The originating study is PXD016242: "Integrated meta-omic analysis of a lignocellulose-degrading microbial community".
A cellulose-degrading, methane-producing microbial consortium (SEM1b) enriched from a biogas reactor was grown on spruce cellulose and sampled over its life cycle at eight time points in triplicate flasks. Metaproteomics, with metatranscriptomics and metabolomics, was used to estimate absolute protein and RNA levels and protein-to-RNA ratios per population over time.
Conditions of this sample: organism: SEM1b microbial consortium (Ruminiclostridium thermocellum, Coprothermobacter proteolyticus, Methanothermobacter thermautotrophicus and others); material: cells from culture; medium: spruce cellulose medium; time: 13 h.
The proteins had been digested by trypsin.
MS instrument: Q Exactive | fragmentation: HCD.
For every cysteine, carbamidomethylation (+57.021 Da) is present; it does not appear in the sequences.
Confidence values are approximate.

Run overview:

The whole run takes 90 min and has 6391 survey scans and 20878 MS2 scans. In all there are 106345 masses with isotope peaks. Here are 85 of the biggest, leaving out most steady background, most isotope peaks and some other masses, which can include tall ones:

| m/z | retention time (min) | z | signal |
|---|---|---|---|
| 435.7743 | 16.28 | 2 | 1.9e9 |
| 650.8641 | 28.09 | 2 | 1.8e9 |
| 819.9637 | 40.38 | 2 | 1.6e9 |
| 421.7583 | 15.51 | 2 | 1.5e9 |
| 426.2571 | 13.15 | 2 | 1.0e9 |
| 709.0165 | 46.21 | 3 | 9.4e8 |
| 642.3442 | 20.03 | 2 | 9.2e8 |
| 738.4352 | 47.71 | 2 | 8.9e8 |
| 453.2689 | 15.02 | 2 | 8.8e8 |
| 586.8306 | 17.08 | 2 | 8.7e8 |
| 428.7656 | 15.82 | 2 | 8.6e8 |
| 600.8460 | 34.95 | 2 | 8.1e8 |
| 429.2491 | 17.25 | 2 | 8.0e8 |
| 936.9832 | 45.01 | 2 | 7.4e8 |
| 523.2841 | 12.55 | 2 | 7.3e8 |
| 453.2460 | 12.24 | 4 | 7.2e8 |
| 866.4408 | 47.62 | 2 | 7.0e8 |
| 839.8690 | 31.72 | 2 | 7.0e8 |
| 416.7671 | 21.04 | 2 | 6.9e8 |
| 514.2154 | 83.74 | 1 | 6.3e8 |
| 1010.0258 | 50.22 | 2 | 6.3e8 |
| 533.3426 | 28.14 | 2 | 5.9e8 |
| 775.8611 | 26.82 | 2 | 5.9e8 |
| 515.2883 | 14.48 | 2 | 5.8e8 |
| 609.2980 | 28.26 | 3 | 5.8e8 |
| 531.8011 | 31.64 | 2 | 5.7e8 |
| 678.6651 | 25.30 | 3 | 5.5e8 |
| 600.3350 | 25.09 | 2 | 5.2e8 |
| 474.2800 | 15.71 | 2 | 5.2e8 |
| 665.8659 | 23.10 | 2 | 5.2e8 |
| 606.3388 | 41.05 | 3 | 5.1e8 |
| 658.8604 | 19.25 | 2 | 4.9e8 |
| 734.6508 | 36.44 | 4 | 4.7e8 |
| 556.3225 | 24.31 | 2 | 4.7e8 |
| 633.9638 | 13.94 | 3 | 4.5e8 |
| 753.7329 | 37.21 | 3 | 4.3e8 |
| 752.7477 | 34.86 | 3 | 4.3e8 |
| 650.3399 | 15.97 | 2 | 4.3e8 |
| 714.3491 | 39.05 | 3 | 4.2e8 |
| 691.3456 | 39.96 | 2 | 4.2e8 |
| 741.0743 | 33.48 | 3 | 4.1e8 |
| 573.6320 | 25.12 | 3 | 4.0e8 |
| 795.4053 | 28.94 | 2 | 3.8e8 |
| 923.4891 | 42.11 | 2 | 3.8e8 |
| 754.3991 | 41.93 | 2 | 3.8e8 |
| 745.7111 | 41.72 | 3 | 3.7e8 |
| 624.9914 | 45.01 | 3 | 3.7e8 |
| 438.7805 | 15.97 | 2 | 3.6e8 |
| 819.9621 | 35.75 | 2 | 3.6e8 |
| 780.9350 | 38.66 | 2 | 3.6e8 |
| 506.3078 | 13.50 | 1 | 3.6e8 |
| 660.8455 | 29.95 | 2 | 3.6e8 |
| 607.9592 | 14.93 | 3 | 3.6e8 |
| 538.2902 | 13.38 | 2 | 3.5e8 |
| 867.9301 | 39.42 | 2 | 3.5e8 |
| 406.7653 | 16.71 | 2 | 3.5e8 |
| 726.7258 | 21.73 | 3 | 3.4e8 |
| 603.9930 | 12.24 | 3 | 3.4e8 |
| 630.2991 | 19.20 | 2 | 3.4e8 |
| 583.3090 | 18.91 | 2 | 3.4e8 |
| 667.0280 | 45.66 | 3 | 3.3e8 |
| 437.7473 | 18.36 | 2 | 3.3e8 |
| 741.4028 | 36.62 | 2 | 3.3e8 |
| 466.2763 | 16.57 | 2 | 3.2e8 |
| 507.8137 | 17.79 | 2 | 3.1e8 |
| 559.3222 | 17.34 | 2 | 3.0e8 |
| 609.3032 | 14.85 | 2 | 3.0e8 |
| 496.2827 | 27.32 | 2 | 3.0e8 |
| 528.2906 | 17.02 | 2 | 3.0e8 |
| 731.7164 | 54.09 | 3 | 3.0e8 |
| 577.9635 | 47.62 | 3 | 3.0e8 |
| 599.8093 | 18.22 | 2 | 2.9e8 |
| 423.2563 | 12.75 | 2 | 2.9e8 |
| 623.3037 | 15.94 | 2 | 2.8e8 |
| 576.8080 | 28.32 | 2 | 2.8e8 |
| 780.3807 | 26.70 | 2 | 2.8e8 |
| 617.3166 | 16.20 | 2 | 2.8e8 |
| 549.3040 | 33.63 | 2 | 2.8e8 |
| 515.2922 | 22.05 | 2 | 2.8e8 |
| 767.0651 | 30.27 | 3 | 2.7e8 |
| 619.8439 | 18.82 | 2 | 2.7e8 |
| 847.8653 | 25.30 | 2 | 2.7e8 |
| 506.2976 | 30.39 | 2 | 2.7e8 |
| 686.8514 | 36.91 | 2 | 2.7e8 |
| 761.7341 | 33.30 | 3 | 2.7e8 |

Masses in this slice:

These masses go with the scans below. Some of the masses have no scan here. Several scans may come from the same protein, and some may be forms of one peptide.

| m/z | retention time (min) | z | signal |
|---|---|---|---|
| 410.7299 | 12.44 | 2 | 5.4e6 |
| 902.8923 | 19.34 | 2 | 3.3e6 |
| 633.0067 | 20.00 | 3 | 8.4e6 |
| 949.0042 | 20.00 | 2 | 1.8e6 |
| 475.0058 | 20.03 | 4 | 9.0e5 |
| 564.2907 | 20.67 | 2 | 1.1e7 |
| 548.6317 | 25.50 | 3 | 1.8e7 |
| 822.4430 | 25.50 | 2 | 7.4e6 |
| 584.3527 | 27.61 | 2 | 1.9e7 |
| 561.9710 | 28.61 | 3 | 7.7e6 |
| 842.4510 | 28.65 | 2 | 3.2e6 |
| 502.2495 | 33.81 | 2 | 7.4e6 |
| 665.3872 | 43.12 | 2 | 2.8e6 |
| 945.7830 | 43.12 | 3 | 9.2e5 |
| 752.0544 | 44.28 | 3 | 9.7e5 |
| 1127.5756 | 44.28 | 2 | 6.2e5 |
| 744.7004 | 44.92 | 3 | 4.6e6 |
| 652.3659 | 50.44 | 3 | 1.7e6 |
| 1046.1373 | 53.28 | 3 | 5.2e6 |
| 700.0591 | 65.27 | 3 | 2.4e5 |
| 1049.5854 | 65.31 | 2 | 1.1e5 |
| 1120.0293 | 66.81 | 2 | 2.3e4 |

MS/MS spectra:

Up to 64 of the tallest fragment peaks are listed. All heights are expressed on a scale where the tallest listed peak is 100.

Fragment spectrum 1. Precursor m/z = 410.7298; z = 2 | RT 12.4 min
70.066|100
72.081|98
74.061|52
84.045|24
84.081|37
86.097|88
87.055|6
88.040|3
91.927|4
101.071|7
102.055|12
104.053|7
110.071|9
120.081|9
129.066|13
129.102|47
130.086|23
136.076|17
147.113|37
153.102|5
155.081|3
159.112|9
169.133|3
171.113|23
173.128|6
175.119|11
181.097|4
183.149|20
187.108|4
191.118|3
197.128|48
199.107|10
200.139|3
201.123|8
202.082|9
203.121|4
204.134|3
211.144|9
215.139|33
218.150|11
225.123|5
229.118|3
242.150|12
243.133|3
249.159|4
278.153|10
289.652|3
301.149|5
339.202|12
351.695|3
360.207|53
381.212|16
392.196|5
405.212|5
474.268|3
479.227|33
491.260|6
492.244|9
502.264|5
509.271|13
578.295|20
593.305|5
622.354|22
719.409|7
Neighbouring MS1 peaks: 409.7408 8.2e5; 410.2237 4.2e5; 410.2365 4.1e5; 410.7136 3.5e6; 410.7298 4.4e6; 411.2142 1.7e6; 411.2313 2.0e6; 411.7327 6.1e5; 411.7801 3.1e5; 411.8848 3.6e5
Peptide candidates:
  TPLQYAK [90%]
From: Proposed homoserine kinase (Cthe_1292, A3DEZ5, Acetivibrio thermocellus)
Peak annotations:
* 70.066 = immonium P
* 86.097 = immonium L/I
* 360.207 = y6++
* 74.061 = a1
* 129.102 = y1-H2O
* 84.081 = immonium K-NH3
* 147.113 = y1
* 84.045 = immonium Q-NH3
* 130.086 = y1-NH3
* 171.113 = a2
* 622.354 = y5
* 183.149 = internal PL-CO
* 136.076 = immonium Y
* 381.212 = y3
* 509.271 = y4
* 339.202 = internal PLQ
* 242.150 = internal LQ
* 218.150 = y2
* 199.107 = b2
* 492.244 = y4-NH3
* 211.144 = internal PL
* 201.123 = y2-NH3
* 719.409 = y6
* 101.071 = immonium Q
* 491.260 = y4-H2O
* 405.212 = internal LQY
* 502.264 = internal PLQY
* 181.097 = b2-H2O
* 200.139 = y2-H2O
* 351.695 = y6-NH3++

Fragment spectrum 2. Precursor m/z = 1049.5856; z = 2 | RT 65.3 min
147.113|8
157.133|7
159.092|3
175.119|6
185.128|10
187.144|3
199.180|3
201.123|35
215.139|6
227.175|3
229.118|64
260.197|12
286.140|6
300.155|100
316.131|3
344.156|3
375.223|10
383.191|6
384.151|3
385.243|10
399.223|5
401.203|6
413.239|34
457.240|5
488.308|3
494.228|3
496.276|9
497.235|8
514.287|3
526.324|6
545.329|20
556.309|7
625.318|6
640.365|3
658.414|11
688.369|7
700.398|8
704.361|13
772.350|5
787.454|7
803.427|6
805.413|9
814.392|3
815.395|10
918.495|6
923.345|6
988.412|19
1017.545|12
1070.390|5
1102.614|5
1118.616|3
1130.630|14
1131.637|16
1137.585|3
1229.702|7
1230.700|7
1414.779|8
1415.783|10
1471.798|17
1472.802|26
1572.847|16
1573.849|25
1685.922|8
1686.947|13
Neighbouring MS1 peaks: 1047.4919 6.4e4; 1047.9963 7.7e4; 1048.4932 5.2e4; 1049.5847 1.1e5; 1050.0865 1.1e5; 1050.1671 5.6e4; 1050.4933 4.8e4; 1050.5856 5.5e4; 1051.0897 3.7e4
Peptide candidates:
  DIAILTGGQVITEELGLDLK [99%]
From: Chaperonin GroEL (groEL, L7VN33, Thermoclostridium stercorarium)
Peak annotations:
* 300.155 = b3
* 229.118 = b2
* 201.123 = a2
* 413.239 = b4
* 1472.802 = y14 13C
* 1573.849 = y15 13C
* 545.329 = y5
* 1471.798 = y14
* 1572.847 = y15
* 1131.637 = y10 13C
* 1130.630 = y10
* 1017.545 = y9
* 260.197 = y2
* 658.414 = y6
* 375.223 = y3
* 185.128 = internal IA
* 385.243 = a4
* 1415.783 = y13 13C
* 1414.779 = y13
* 147.113 = y1
* 1685.922 = y16
* 157.133 = internal IA-CO
* 787.454 = y7
* 1230.700 = y11 13C
* 1229.702 = y11
* 215.139 = internal LT
* 526.324 = b5
* 286.140 = internal GLD
* 399.223 = internal LGLD
* 344.156 = internal TGGQ
* 227.175 = internal IL
* 488.308 = y4
* 199.180 = internal IL-CO
* 187.144 = internal LT-CO

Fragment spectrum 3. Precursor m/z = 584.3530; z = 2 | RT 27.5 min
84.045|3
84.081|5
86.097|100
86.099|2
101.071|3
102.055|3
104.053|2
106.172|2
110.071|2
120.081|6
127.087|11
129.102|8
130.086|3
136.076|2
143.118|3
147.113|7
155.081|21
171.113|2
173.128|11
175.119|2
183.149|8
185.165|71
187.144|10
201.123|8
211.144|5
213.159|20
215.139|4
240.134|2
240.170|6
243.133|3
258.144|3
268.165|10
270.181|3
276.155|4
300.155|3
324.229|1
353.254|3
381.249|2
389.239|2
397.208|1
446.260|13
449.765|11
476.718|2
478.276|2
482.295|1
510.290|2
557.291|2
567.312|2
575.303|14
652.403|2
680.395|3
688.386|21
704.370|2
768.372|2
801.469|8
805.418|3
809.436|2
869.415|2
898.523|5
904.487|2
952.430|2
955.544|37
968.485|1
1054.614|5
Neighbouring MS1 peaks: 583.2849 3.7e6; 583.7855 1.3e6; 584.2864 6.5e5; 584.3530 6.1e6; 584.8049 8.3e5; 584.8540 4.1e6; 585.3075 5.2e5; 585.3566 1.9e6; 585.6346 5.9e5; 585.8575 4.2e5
Peptide candidates:
  IVGPIIEGLEK [99%]
From: Proposed homoserine kinase (Cthe_1292, A3DEZ5, Acetivibrio thermocellus)
Peak annotations:
* 86.097 = immonium L/I
* 185.165 = a2
* 955.544 = y9
* 688.386 = y6
* 155.081 = internal GP
* 213.159 = b2
* 575.303 = y5
* 446.260 = y4
* 127.087 = internal GP-CO
* 449.765 = y8++
* 268.165 = internal GPI
* 183.149 = internal PI-CO
* 801.469 = y7
* 129.102 = y1-H2O
* 147.113 = y1
* 898.523 = y8
* 84.081 = immonium K-NH3
* 1054.614 = y10
* 211.144 = internal PI
* 215.139 = internal IE-CO
* 276.155 = y2
* 258.144 = y2-H2O
* 270.181 = b3
* 130.086 = y1-NH3
* 300.155 = internal IEG
* 102.055 = immonium E
* 143.118 = internal GL-CO
* 84.045 = immonium E-H2O
* 243.133 = internal IE
* 381.249 = internal GPII
* 478.276 = y9++
* 510.290 = internal PIIEG
* 557.291 = y5-H2O
* 389.239 = y3
* 171.113 = internal GL
* 324.229 = internal PII

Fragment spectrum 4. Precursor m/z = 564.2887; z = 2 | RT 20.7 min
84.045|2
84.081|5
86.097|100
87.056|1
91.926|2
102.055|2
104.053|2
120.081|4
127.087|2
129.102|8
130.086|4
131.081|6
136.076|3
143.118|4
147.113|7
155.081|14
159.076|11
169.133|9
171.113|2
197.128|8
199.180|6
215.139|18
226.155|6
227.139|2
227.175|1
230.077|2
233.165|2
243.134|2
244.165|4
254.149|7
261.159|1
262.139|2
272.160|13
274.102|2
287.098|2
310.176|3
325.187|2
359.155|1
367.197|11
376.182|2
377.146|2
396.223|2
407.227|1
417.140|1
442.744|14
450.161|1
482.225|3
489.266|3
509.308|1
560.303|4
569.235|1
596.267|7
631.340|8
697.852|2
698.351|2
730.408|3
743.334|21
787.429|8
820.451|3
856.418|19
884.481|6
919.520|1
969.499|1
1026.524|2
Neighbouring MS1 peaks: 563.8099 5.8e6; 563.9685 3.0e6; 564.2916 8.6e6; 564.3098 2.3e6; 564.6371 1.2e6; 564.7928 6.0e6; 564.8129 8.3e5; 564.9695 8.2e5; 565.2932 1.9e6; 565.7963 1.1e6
Peptide candidates:
  TGIIFNDGYK [99%]
From: Proposed homoserine kinase (Cthe_1292, A3DEZ5, Acetivibrio thermocellus)
Peak annotations:
* 86.097 = immonium L/I
* 743.334 = y6
* 856.418 = y7
* 272.160 = b3
* 367.197 = y3
* 159.076 = b2
* 129.102 = y1-H2O
* 147.113 = y1
* 596.267 = y5
* 254.149 = b3-H2O
* 131.081 = a2
* 199.180 = internal II-CO
* 84.081 = immonium K-NH3
* 244.165 = a3
* 120.081 = immonium F
* 130.086 = y1-NH3
* 143.118 = internal GI-CO
* 136.076 = immonium Y
* 482.225 = y4
* 310.176 = y2
* 287.098 = internal NDG
* 233.165 = internal IF-CO
* 1026.524 = y9
* 171.113 = internal GI
* 230.077 = internal ND
* 377.146 = internal FND
* 969.499 = y8
* 87.056 = immonium N
* 450.161 = internal NDGY
* 261.159 = internal IF
* 227.175 = internal II
Likely co-fragmented peptide: ELPGVAALNDK [z=2] - b2 243.134, y2 262.139, y3 376.182, y4 489.266, y5 560.303, y6 631.340, y7 730.408, y8 787.429, y9 884.481

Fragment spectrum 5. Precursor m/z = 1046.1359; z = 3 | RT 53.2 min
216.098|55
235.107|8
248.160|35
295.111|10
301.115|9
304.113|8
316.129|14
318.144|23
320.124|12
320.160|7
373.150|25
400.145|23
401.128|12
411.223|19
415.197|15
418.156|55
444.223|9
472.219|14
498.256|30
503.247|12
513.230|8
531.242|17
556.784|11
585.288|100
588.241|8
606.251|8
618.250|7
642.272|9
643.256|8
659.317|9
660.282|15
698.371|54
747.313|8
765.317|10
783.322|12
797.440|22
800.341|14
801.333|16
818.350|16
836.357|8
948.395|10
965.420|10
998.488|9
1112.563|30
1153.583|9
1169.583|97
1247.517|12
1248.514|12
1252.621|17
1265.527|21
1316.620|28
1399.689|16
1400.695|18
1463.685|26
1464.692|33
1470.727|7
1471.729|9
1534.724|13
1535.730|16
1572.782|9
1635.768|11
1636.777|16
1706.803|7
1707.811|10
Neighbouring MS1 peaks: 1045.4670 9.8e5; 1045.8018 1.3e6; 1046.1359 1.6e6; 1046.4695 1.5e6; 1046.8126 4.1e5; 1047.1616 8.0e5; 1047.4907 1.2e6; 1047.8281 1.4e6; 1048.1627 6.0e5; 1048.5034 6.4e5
Peptide candidates: none found

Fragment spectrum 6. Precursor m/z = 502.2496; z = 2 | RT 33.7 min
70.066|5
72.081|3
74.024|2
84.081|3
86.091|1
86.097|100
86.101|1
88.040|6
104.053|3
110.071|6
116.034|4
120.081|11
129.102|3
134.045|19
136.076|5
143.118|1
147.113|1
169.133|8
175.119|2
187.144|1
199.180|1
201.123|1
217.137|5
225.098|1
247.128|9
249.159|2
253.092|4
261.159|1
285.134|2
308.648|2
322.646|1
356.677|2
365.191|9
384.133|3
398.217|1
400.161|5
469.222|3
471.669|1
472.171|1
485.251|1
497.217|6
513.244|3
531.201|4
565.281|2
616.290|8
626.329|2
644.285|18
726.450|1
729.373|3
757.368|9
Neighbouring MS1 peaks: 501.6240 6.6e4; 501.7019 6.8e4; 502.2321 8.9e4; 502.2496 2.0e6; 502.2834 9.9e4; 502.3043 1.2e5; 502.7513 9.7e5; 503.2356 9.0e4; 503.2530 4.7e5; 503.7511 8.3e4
Peptide candidates:
  LMDHFILD [85%]
From: Proposed homoserine kinase (Cthe_1292, A3DEZ5, Acetivibrio thermocellus)
Peak annotations:
* 86.097 = immonium L/I
* 134.045 = y1
* 644.285 = b5
* 120.081 = immonium F
* 247.128 = y2
* 757.368 = b6
* 616.290 = a5
* 497.217 = b4
* 88.040 = immonium D
* 110.071 = immonium H
* 400.161 = internal DHF
* 217.137 = a2
* 253.092 = internal DH
* 531.201 = internal MDHF
* 116.034 = y1-H2O
* 384.133 = internal MDH
* 729.373 = a6
* 469.222 = a4
* 104.053 = immonium M
* 513.244 = internal DHFI
* 626.329 = y5-H2O
* 285.134 = internal HF
* 225.098 = internal DH-CO
* 322.646 = b5++
* 398.217 = internal HFI
* 261.159 = internal FI

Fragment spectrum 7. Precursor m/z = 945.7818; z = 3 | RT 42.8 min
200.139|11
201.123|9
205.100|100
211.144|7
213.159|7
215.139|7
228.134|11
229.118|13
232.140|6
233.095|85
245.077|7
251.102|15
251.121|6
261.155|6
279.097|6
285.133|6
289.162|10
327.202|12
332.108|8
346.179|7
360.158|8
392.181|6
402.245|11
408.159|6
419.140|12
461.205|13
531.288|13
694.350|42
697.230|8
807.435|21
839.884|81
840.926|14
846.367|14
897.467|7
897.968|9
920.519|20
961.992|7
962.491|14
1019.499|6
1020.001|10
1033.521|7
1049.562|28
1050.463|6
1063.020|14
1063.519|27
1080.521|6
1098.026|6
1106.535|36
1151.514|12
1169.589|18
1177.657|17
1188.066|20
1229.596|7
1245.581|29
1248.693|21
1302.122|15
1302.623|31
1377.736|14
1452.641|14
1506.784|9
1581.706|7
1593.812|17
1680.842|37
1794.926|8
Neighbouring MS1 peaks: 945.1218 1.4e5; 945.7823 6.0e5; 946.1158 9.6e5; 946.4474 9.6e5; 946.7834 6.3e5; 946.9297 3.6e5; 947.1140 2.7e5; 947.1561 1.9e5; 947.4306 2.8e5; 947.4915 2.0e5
Peptide candidates:
  TMIDYSSDEISSEEAKELIYEINR [99%]
From: Proposed homoserine kinase (Cthe_1292, A3DEZ5, Acetivibrio thermocellus)
Peak annotations:
* 205.100 = a2
* 233.095 = b2
* 694.350 = y5
* 1680.842 = y14
* 1106.535 = y19++
* 1302.623 = y22++ 13C
* 1245.581 = y21++
* 1049.562 = y8
* 1063.519 = y18++ 13C
* 807.435 = y6
* 1248.693 = y10
* 1188.066 = y20++
* 920.519 = y7
* 1177.657 = y9
* 1593.812 = y13
* 251.102 = internal YS
* 1302.122 = y22++
* 1063.020 = y18++
* 1377.736 = y11
* 962.491 = y16++ 13C
* 840.926 = y14++
* 531.288 = y4
* 461.205 = b4
* 229.118 = internal ID
* 419.140 = internal SSDE
* 402.245 = y3
* 200.139 = internal AK
* 228.134 = internal IN
* 289.162 = y2
* 1020.001 = y17++ 13C
* 201.123 = internal IS
* 897.968 = y15++ 13C
* 1506.784 = y12
* 360.158 = internal MID
* 332.108 = internal SDE
* 245.077 = internal DE
* 961.992 = y16++
* 897.467 = y15++
* 346.179 = b3
* 1019.499 = y17++
* 392.181 = internal IDY
* 279.097 = internal DY
* 1098.026 = y19-NH3++

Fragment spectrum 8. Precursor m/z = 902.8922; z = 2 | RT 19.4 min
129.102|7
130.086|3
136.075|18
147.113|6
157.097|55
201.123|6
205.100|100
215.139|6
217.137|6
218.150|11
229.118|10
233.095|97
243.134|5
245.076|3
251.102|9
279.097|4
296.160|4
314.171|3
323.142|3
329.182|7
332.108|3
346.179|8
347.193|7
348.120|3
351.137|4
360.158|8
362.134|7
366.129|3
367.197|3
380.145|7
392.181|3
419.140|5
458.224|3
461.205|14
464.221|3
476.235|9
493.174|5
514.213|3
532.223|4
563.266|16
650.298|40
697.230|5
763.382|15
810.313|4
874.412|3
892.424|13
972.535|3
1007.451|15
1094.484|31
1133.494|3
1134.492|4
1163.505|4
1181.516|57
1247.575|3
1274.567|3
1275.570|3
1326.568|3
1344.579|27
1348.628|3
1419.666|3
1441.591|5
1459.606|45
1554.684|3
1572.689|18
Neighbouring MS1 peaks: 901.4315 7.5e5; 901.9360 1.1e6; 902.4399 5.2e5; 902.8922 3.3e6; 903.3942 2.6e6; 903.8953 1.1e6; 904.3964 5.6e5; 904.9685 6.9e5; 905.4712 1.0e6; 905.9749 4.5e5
Relative to scan 7, the neutral mass is about 1030.55 Da lighter. The peaks in common include that scan's b2, b3 and b4. Shifted by that mass: that scan's y12 to 476.235 (y4 here), y13 to 563.266 (y5 here), y14 to 650.298 (y6 here).
Peptide candidates:
  TMIDYSSDEISSEEAK [99%]
From: Proposed homoserine kinase (Cthe_1292, A3DEZ5, Acetivibrio thermocellus)
Peak annotations:
* 205.100 = a2
* 233.095 = b2
* 1181.516 = y11
* 1459.606 = y13
* 650.298 = y6
* 1094.484 = y10
* 1344.579 = y12
* 136.075 = immonium Y
* 1572.689 = y14
* 563.266 = y5
* 763.382 = y7
* 1007.451 = y9
* 461.205 = b4
* 892.424 = y8
* 218.150 = y2
* 229.118 = internal ID
* 251.102 = internal YS
* 476.235 = y4
* 346.179 = b3
* 360.158 = internal MID
* 329.182 = y3-H2O
* 129.102 = y1-H2O
* 347.193 = y3
* 147.113 = y1
* 215.139 = internal EI-CO
* 201.123 = y2-NH3
* 419.140 = internal SSDE
* 243.134 = internal EI
* 1441.591 = y13-H2O
* 279.097 = internal DY
* 1163.505 = y11-H2O
* 392.181 = internal IDY
* 130.086 = y1-NH3
* 332.108 = internal SDE
* 245.076 = internal DE
* 874.412 = y8-H2O
* 1326.568 = y12-H2O
* 366.129 = internal DYS
* 458.224 = y4-H2O
* 348.120 = internal DYS-H2O
* 1554.684 = y14-H2O

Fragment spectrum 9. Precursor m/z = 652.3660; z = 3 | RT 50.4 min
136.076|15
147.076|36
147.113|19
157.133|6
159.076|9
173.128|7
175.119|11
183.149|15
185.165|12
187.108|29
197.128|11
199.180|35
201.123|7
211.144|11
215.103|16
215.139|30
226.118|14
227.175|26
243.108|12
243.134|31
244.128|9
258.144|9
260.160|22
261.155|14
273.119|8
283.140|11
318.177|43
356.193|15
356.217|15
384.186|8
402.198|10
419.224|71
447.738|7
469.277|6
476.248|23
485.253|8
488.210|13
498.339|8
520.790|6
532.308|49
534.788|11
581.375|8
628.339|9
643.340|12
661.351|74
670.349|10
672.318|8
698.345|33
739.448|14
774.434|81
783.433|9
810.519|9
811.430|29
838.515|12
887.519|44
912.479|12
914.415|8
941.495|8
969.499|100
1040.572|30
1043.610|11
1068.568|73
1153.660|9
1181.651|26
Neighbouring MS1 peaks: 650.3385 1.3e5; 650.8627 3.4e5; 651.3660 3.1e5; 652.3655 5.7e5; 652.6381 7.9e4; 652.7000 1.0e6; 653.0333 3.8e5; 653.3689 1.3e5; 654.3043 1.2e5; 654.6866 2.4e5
Peptide candidates: no confident match

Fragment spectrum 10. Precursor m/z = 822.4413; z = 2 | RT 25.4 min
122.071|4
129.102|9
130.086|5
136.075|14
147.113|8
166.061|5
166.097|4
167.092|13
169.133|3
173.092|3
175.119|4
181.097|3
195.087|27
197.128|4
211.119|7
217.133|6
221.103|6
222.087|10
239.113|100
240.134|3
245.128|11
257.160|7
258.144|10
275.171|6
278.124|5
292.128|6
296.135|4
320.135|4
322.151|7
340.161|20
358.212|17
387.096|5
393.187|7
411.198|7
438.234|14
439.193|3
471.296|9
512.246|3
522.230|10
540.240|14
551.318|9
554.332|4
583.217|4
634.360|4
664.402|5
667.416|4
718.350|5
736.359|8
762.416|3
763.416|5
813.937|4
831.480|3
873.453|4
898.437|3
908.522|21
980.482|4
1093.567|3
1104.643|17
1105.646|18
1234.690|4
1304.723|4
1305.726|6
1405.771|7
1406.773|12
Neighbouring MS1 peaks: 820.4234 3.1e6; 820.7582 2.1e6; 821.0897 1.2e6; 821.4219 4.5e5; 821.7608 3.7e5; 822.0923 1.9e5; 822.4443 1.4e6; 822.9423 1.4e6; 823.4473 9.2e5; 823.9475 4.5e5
Peptide candidates:
  THTAEPVPFLLYQK [99%]
From: Proposed homoserine kinase (Cthe_1292, A3DEZ5, Acetivibrio thermocellus)
Peak annotations:
* 239.113 = b2
* 908.522 = y7
* 340.161 = b3
* 1105.646 = y9 13C
* 358.212 = internal PFL
* 1104.643 = y9
* 438.234 = y3
* 540.240 = b5
* 136.075 = immonium Y
* 1406.773 = y12 13C
* 245.128 = internal PF
* 258.144 = y2-NH3
* 522.230 = b5-H2O
* 551.318 = y4
* 471.296 = internal PFLL
* 129.102 = y1-H2O
* 147.113 = y1
* 736.359 = b7
* 211.119 = a2
* 1405.771 = y12
* 322.151 = b3-H2O
* 257.160 = y2-H2O
* 411.198 = b4
* 393.187 = b4-H2O
* 292.128 = internal YQ
* 217.133 = internal PF-CO
* 275.171 = y2
* 1305.726 = y11 13C
* 221.103 = b2-H2O
* 664.402 = y5
* 130.086 = y1-NH3
* 718.350 = b7-H2O
* 1304.723 = y11
* 634.360 = internal PFLLY
* 667.416 = internal PVPFLL
* 554.332 = internal PVPFL
* 980.482 = b9
* 197.128 = internal PV
* 512.246 = a5
* 1093.567 = b10
* 169.133 = internal PV-CO
* 439.193 = internal HTAE
* 762.416 = internal PFLLYQ
* 173.092 = internal TA

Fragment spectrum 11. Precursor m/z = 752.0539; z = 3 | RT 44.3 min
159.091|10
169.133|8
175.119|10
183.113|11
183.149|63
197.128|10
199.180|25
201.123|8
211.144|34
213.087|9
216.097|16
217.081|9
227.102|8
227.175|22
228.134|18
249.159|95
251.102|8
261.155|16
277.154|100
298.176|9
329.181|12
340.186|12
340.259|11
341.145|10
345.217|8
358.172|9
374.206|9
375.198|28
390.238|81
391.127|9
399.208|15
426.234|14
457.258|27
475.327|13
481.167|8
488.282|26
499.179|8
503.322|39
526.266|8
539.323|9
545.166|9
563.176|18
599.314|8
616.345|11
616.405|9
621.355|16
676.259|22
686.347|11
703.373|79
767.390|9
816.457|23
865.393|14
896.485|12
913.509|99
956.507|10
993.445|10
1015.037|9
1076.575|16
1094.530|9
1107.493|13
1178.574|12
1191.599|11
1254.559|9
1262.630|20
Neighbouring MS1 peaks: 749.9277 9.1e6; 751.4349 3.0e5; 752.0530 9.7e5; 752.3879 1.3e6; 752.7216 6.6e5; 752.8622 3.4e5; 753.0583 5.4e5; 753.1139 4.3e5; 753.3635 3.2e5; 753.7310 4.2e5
Peptide candidates:
  YILILGDGM[+15.9949]ADYPISQLNNK [99%]
From: Proposed homoserine kinase (Cthe_1292, A3DEZ5, Acetivibrio thermocellus)
Peak annotations:
* 277.154 = b2
* 913.509 = y8
* 249.159 = a2
* 390.238 = b3
* 703.373 = y6
* 183.149 = internal PI-CO
* 503.322 = b4
* 211.144 = internal PI
* 375.198 = y3
* 457.258 = y8++
* 488.282 = y4
* 199.180 = internal IL-CO
* 816.457 = y7
* 227.175 = internal IL
* 1262.630 = y11
* 228.134 = internal LN
* 1076.575 = y9
* 216.097 = internal SQ
* 261.155 = y2
* 426.234 = internal PISQ
* 475.327 = a4
* 329.181 = internal ISQ
* 896.485 = y8-NH3
* 1178.574 = b11
* 183.113 = internal IS-H2O
* 686.347 = y6-NH3
* 1191.599 = y10
* 340.259 = internal ILI
* 616.345 = y5
* 616.405 = b5
* 298.176 = internal PIS
* 358.172 = y3-NH3
* 374.206 = internal YPI
* 391.127 = internal DGM[+15.9949]A
* 599.314 = y5-NH3
* 201.123 = internal IS

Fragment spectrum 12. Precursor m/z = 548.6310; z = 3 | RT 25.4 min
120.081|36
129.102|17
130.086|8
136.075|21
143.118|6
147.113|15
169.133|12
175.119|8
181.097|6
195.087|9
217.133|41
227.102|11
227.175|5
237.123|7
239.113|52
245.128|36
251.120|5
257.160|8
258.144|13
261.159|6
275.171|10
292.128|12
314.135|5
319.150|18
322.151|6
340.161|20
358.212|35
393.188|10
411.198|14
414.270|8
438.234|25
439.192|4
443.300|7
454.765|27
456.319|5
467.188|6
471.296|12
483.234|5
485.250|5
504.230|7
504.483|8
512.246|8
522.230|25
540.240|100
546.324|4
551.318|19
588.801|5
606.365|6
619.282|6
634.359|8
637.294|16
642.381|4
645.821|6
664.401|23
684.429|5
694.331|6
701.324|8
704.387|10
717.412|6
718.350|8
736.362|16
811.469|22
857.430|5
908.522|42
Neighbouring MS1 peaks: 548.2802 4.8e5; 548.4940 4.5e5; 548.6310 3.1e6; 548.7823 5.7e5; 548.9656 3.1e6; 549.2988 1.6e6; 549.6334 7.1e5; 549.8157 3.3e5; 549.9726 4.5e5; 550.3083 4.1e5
Same neutral mass as scan 10, at another charge and at about the same time. Recurring here: that scan's b5, b7, y1, y2, y3, y4, y5 and y7.
Peptide candidates:
  THTAEPVPFLLYQK [99%]
From: Proposed homoserine kinase (Cthe_1292, A3DEZ5, Acetivibrio thermocellus)
Peak annotations:
* 540.240 = b5
* 239.113 = b2
* 908.522 = y7
* 217.133 = internal PF-CO
* 245.128 = internal PF
* 120.081 = immonium F
* 358.212 = internal PFL
* 454.765 = y7++
* 522.230 = b5-H2O
* 438.234 = y3
* 664.401 = y5
* 811.469 = y6
* 136.075 = immonium Y
* 340.161 = b3
* 551.318 = y4
* 319.150 = b6++
* 129.102 = y1-H2O
* 736.362 = b7
* 637.294 = b6
* 147.113 = y1
* 411.198 = b4
* 258.144 = y2-NH3
* 471.296 = internal PFLL
* 292.128 = internal YQ
* 227.102 = internal EP
* 275.171 = y2
* 393.188 = b4-H2O
* 512.246 = a5
* 718.350 = b7-H2O
* 130.086 = y1-NH3
* 634.359 = internal PFLLY
* 257.160 = y2-H2O
* 322.151 = b3-H2O
* 619.282 = b6-H2O
* 261.159 = internal FL
* 227.175 = internal LL
* 439.192 = internal HTAE

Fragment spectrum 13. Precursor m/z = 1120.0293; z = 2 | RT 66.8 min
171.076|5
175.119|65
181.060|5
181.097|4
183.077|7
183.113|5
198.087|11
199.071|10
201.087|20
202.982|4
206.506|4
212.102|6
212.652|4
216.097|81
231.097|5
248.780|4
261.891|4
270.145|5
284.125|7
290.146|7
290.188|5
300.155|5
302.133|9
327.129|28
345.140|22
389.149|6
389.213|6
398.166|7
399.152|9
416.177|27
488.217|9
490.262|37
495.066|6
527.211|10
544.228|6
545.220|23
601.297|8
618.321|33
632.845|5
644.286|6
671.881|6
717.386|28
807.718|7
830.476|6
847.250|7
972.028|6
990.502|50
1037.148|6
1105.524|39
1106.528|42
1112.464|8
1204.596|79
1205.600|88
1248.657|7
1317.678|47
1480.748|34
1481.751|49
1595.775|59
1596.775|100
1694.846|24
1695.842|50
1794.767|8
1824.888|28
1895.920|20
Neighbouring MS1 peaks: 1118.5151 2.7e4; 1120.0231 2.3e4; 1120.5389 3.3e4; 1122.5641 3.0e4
Peptide candidates: no reliable match

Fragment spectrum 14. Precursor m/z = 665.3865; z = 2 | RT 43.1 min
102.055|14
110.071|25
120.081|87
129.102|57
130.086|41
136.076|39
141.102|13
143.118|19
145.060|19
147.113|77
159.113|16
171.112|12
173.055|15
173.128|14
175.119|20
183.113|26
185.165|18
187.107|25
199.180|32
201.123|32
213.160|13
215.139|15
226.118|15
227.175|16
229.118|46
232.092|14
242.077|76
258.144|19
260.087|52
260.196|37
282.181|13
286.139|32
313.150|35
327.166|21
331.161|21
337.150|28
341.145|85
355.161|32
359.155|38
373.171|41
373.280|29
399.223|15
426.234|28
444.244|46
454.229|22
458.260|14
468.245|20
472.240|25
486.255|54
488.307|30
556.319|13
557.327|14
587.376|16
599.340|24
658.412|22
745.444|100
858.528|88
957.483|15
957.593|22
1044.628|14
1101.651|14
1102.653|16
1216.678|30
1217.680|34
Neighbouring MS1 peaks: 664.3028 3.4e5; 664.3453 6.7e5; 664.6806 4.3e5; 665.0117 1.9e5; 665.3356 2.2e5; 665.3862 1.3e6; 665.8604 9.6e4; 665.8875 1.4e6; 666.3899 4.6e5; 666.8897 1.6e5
Peptide candidates:
  LN[+0.9840]GSVISAVDLIK [99%]
From: Proposed homoserine kinase (Cthe_1292, A3DEZ5, Acetivibrio thermocellus)
Peak annotations:
* 745.444 = y7
* 858.528 = y8
* 147.113 = y1
* 242.077 = internal N[+0.9840]GS-H2O
* 129.102 = y1-H2O
* 260.087 = internal N[+0.9840]GS
* 444.244 = a5
* 229.118 = b2
* 130.086 = y1-NH3
* 373.171 = b4
* 359.155 = internal N[+0.9840]GSV
* 260.196 = y2
* 1217.680 = y12 13C
* 201.123 = a2
* 286.139 = b3
* 355.161 = b4-H2O
* 199.180 = internal LI-CO
* 488.307 = y4
* 1216.678 = y12
* 373.280 = y3
* 472.240 = b5
* 187.107 = internal SV
* 454.229 = b5-H2O
* 658.412 = y6
* 957.593 = y9
* 145.060 = internal GS
* 143.118 = internal AV-CO
* 258.144 = a3
* 185.165 = internal VI-CO
* 159.113 = internal SV-CO
* 1102.653 = y11 13C
* 227.175 = internal LI
* 587.376 = y5
* 399.223 = internal AVDL
* 957.483 = b10
* 173.055 = internal N[+0.9840]G
* 1044.628 = y10
* 1101.651 = y11
* 213.160 = internal VI
* 171.112 = internal AV

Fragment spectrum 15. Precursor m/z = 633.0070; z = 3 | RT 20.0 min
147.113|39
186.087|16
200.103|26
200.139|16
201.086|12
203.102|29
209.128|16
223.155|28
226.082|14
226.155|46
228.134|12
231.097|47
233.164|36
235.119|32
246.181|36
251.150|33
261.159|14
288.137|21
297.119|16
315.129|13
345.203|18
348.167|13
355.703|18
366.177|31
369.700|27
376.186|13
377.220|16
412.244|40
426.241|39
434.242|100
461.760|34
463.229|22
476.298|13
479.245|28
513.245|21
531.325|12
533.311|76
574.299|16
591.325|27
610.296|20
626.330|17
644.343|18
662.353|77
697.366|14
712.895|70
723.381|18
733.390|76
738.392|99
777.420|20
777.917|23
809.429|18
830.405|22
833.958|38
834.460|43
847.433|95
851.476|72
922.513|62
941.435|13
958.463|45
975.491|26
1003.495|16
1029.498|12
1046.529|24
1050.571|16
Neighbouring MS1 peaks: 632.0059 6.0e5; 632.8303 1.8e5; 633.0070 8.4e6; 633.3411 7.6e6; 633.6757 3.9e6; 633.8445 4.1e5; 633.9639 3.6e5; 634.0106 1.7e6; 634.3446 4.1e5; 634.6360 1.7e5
Peptide candidates:
  KPHIDFLAQNAEVGMVK [99%]
From: Proposed homoserine kinase (Cthe_1292, A3DEZ5, Acetivibrio thermocellus)
Peak annotations:
* 434.242 = y4
* 738.392 = b6
* 847.433 = y8
* 662.353 = y6
* 533.311 = y5
* 733.390 = y7
* 851.476 = b7
* 922.513 = b8
* 226.155 = b2
* 958.463 = y9-NH3
* 147.113 = y1
* 426.241 = b7++
* 246.181 = y2
* 233.164 = internal FL-CO
* 461.760 = b8++
* 251.150 = internal HI
* 235.119 = internal PH
* 366.177 = internal HID
* 479.245 = y9-H2O++
* 223.155 = internal HI-CO
* 369.700 = b6++
* 591.325 = b5
* 200.103 = internal AQ
* 975.491 = y9
* 1046.529 = y10
* 463.229 = internal PHID
* 830.405 = y8-NH3
* 288.137 = internal VGM
* 513.245 = internal HIDF
* 610.296 = internal PHIDF
* 644.343 = y6-H2O
* 345.203 = b3-H2O
* 723.381 = b13-H2O++
* 209.128 = b2-NH3
* 574.299 = b5-NH3
* 377.220 = y3
* 1050.571 = b9
* 297.119 = internal NAE-H2O
* 186.087 = internal NA
* 261.159 = internal FL
* 315.129 = internal NAE
* 476.298 = b4
* 376.186 = internal IDF
* 201.086 = internal AE
* 1029.498 = y10-NH3

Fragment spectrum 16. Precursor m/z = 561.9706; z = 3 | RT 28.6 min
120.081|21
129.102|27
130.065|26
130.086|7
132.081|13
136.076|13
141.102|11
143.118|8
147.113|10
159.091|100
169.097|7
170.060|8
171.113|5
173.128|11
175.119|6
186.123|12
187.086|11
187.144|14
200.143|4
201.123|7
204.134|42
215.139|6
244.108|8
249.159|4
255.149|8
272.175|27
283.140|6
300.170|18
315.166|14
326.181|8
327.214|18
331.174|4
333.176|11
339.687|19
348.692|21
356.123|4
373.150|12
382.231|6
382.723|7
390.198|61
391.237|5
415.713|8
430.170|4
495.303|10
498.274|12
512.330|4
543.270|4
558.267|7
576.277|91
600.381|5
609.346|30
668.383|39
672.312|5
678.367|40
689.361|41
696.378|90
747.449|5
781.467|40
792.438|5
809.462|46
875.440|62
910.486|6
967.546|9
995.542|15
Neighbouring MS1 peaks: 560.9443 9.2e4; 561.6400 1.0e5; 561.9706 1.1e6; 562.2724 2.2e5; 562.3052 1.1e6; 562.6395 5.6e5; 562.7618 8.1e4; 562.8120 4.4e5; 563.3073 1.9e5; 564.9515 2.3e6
Peptide candidates:
  GLRPANSIWLWGEGK [99%]
From: Proposed homoserine kinase (Cthe_1292, A3DEZ5, Acetivibrio thermocellus)
Peak annotations:
* 159.091 = immonium W
* 576.277 = y5
* 696.378 = b7
* 875.440 = y7
* 390.198 = y4
* 809.462 = b8
* 204.134 = y2
* 689.361 = y6
* 678.367 = b7-H2O
* 781.467 = a8
* 668.383 = a7
* 609.346 = b6
* 272.175 = internal IW-CO
* 129.102 = y1-H2O
* 348.692 = b7++
* 339.687 = b7-H2O++
* 300.170 = internal IW
* 327.214 = b3
* 995.542 = b9
* 315.166 = y3-H2O
* 186.123 = y2-H2O
* 373.150 = internal WGE
* 498.274 = b9++
* 333.176 = y3
* 141.102 = internal PA-CO
* 187.086 = y4-NH3++
* 173.128 = internal SI-CO
* 147.113 = y1
* 495.303 = b5
* 967.546 = a9
* 143.118 = a2
* 244.108 = internal WG
* 130.086 = y1-NH3
* 201.123 = internal SI
* 169.097 = internal PA
* 558.267 = y5-H2O
* 283.140 = internal PAN
* 171.113 = b2
* 792.438 = b8-NH3
* 543.270 = internal WLWG
* 430.170 = internal WGEG

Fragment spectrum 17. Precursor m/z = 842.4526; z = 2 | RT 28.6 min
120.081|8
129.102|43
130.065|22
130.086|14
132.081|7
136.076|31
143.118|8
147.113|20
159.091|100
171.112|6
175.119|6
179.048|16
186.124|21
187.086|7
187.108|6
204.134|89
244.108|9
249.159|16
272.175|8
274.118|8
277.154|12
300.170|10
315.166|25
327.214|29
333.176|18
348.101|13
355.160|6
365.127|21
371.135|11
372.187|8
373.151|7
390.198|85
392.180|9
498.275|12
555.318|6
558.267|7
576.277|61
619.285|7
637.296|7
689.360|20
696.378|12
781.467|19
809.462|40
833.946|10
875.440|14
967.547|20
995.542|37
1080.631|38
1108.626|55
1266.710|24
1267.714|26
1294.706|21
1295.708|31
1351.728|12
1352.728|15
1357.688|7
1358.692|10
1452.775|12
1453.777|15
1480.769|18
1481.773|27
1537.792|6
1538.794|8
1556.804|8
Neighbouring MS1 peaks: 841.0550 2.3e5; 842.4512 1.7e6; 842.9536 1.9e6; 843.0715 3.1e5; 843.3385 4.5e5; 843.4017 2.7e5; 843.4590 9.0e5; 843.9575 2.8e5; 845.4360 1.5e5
Same neutral mass as scan 16, at another charge and at about the same time. Recurring here: that scan's b9++, y1, y2, y3, y4, y5, y6 and y7.
Peptide candidates:
  GLRPANSIWLWGEGK [99%]
From: Proposed homoserine kinase (Cthe_1292, A3DEZ5, Acetivibrio thermocellus)
Peak annotations:
* 159.091 = immonium W
* 204.134 = y2
* 390.198 = y4
* 576.277 = y5
* 1108.626 = b10
* 129.102 = y1-H2O
* 809.462 = b8
* 1080.631 = a10
* 995.542 = b9
* 1295.708 = b11 13C
* 327.214 = b3
* 1481.773 = b13 13C
* 1267.714 = a11 13C
* 315.166 = y3-H2O
* 1266.710 = a11
* 186.124 = y2-H2O
* 1294.706 = b11
* 147.113 = y1
* 689.360 = y6
* 967.547 = a9
* 781.467 = a8
* 1480.769 = b13
* 333.176 = y3
* 1453.777 = a13 13C
* 1352.728 = b12 13C
* 130.086 = y1-NH3
* 875.440 = y7
* 696.378 = b7
* 498.275 = b9++
* 1452.775 = a13
* 1351.728 = b12
* 1358.692 = y12 13C
* 300.170 = internal IW
* 244.108 = internal WG
* 1538.794 = b14 13C
* 272.175 = internal IW-CO
* 143.118 = a2
* 372.187 = y4-H2O
* 373.151 = internal WGE
* 1357.688 = y12
* 558.267 = y5-H2O
* 187.108 = y2-NH3
* 1537.792 = b14
* 171.112 = b2

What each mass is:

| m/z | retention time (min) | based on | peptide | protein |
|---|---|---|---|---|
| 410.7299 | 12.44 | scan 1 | TPLQYAK | Proposed homoserine kinase (A3DEZ5) |
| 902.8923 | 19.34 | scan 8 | TMIDYSSDEISSEEAK | Proposed homoserine kinase (A3DEZ5) |
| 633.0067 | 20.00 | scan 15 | KPHIDFLAQNAEVGMVK | Proposed homoserine kinase (A3DEZ5) |
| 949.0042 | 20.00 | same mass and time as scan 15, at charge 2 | KPHIDFLAQNAEVGMVK | Proposed homoserine kinase (A3DEZ5) |
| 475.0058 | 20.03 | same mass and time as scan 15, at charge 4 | KPHIDFLAQNAEVGMVK | Proposed homoserine kinase (A3DEZ5) |
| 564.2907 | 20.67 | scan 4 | TGIIFNDGYK | Proposed homoserine kinase (A3DEZ5) |
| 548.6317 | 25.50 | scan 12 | THTAEPVPFLLYQK | Proposed homoserine kinase (A3DEZ5) |
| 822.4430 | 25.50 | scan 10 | THTAEPVPFLLYQK | Proposed homoserine kinase (A3DEZ5) |
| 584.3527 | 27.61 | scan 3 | IVGPIIEGLEK | Proposed homoserine kinase (A3DEZ5) |
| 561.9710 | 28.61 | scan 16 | GLRPANSIWLWGEGK | Proposed homoserine kinase (A3DEZ5) |
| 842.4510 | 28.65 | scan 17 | GLRPANSIWLWGEGK | Proposed homoserine kinase (A3DEZ5) |
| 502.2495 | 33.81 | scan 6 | LMDHFILD | Proposed homoserine kinase (A3DEZ5) |
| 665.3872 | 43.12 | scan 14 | LN[+0.9840]GSVISAVDLIK | Proposed homoserine kinase (A3DEZ5) |
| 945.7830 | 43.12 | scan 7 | TMIDYSSDEISSEEAKELIYEINR | Proposed homoserine kinase (A3DEZ5) |
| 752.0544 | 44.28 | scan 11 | YILILGDGM[+15.9949]ADYPISQLNNK | Proposed homoserine kinase (A3DEZ5) |
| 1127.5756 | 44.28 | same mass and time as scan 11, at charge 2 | YILILGDGM[+15.9949]ADYPISQLNNK | Proposed homoserine kinase (A3DEZ5) |
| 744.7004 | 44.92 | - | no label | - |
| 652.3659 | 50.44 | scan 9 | no label | - |
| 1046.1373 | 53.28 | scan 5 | no label | - |
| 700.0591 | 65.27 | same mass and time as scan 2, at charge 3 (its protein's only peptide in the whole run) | DIAILTGGQVITEELGLDLK | groEL (rests on one peptide) |
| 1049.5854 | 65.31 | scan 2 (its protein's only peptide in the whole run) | DIAILTGGQVITEELGLDLK | groEL (rests on one peptide) |
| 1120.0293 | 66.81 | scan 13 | no label | - |

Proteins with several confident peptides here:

- Scans 1, 3, 4, 6, 7, 8, 10, 11, 12, 14, 15, 16 and 17: 11 peptides of Proposed homoserine kinase (Cthe_1292, A3DEZ5, Acetivibrio thermocellus). These scans cover residues 3-46, 111-134, 212-226, 239-251, 323-333, 353-366 and 385-402 of its 402 residues.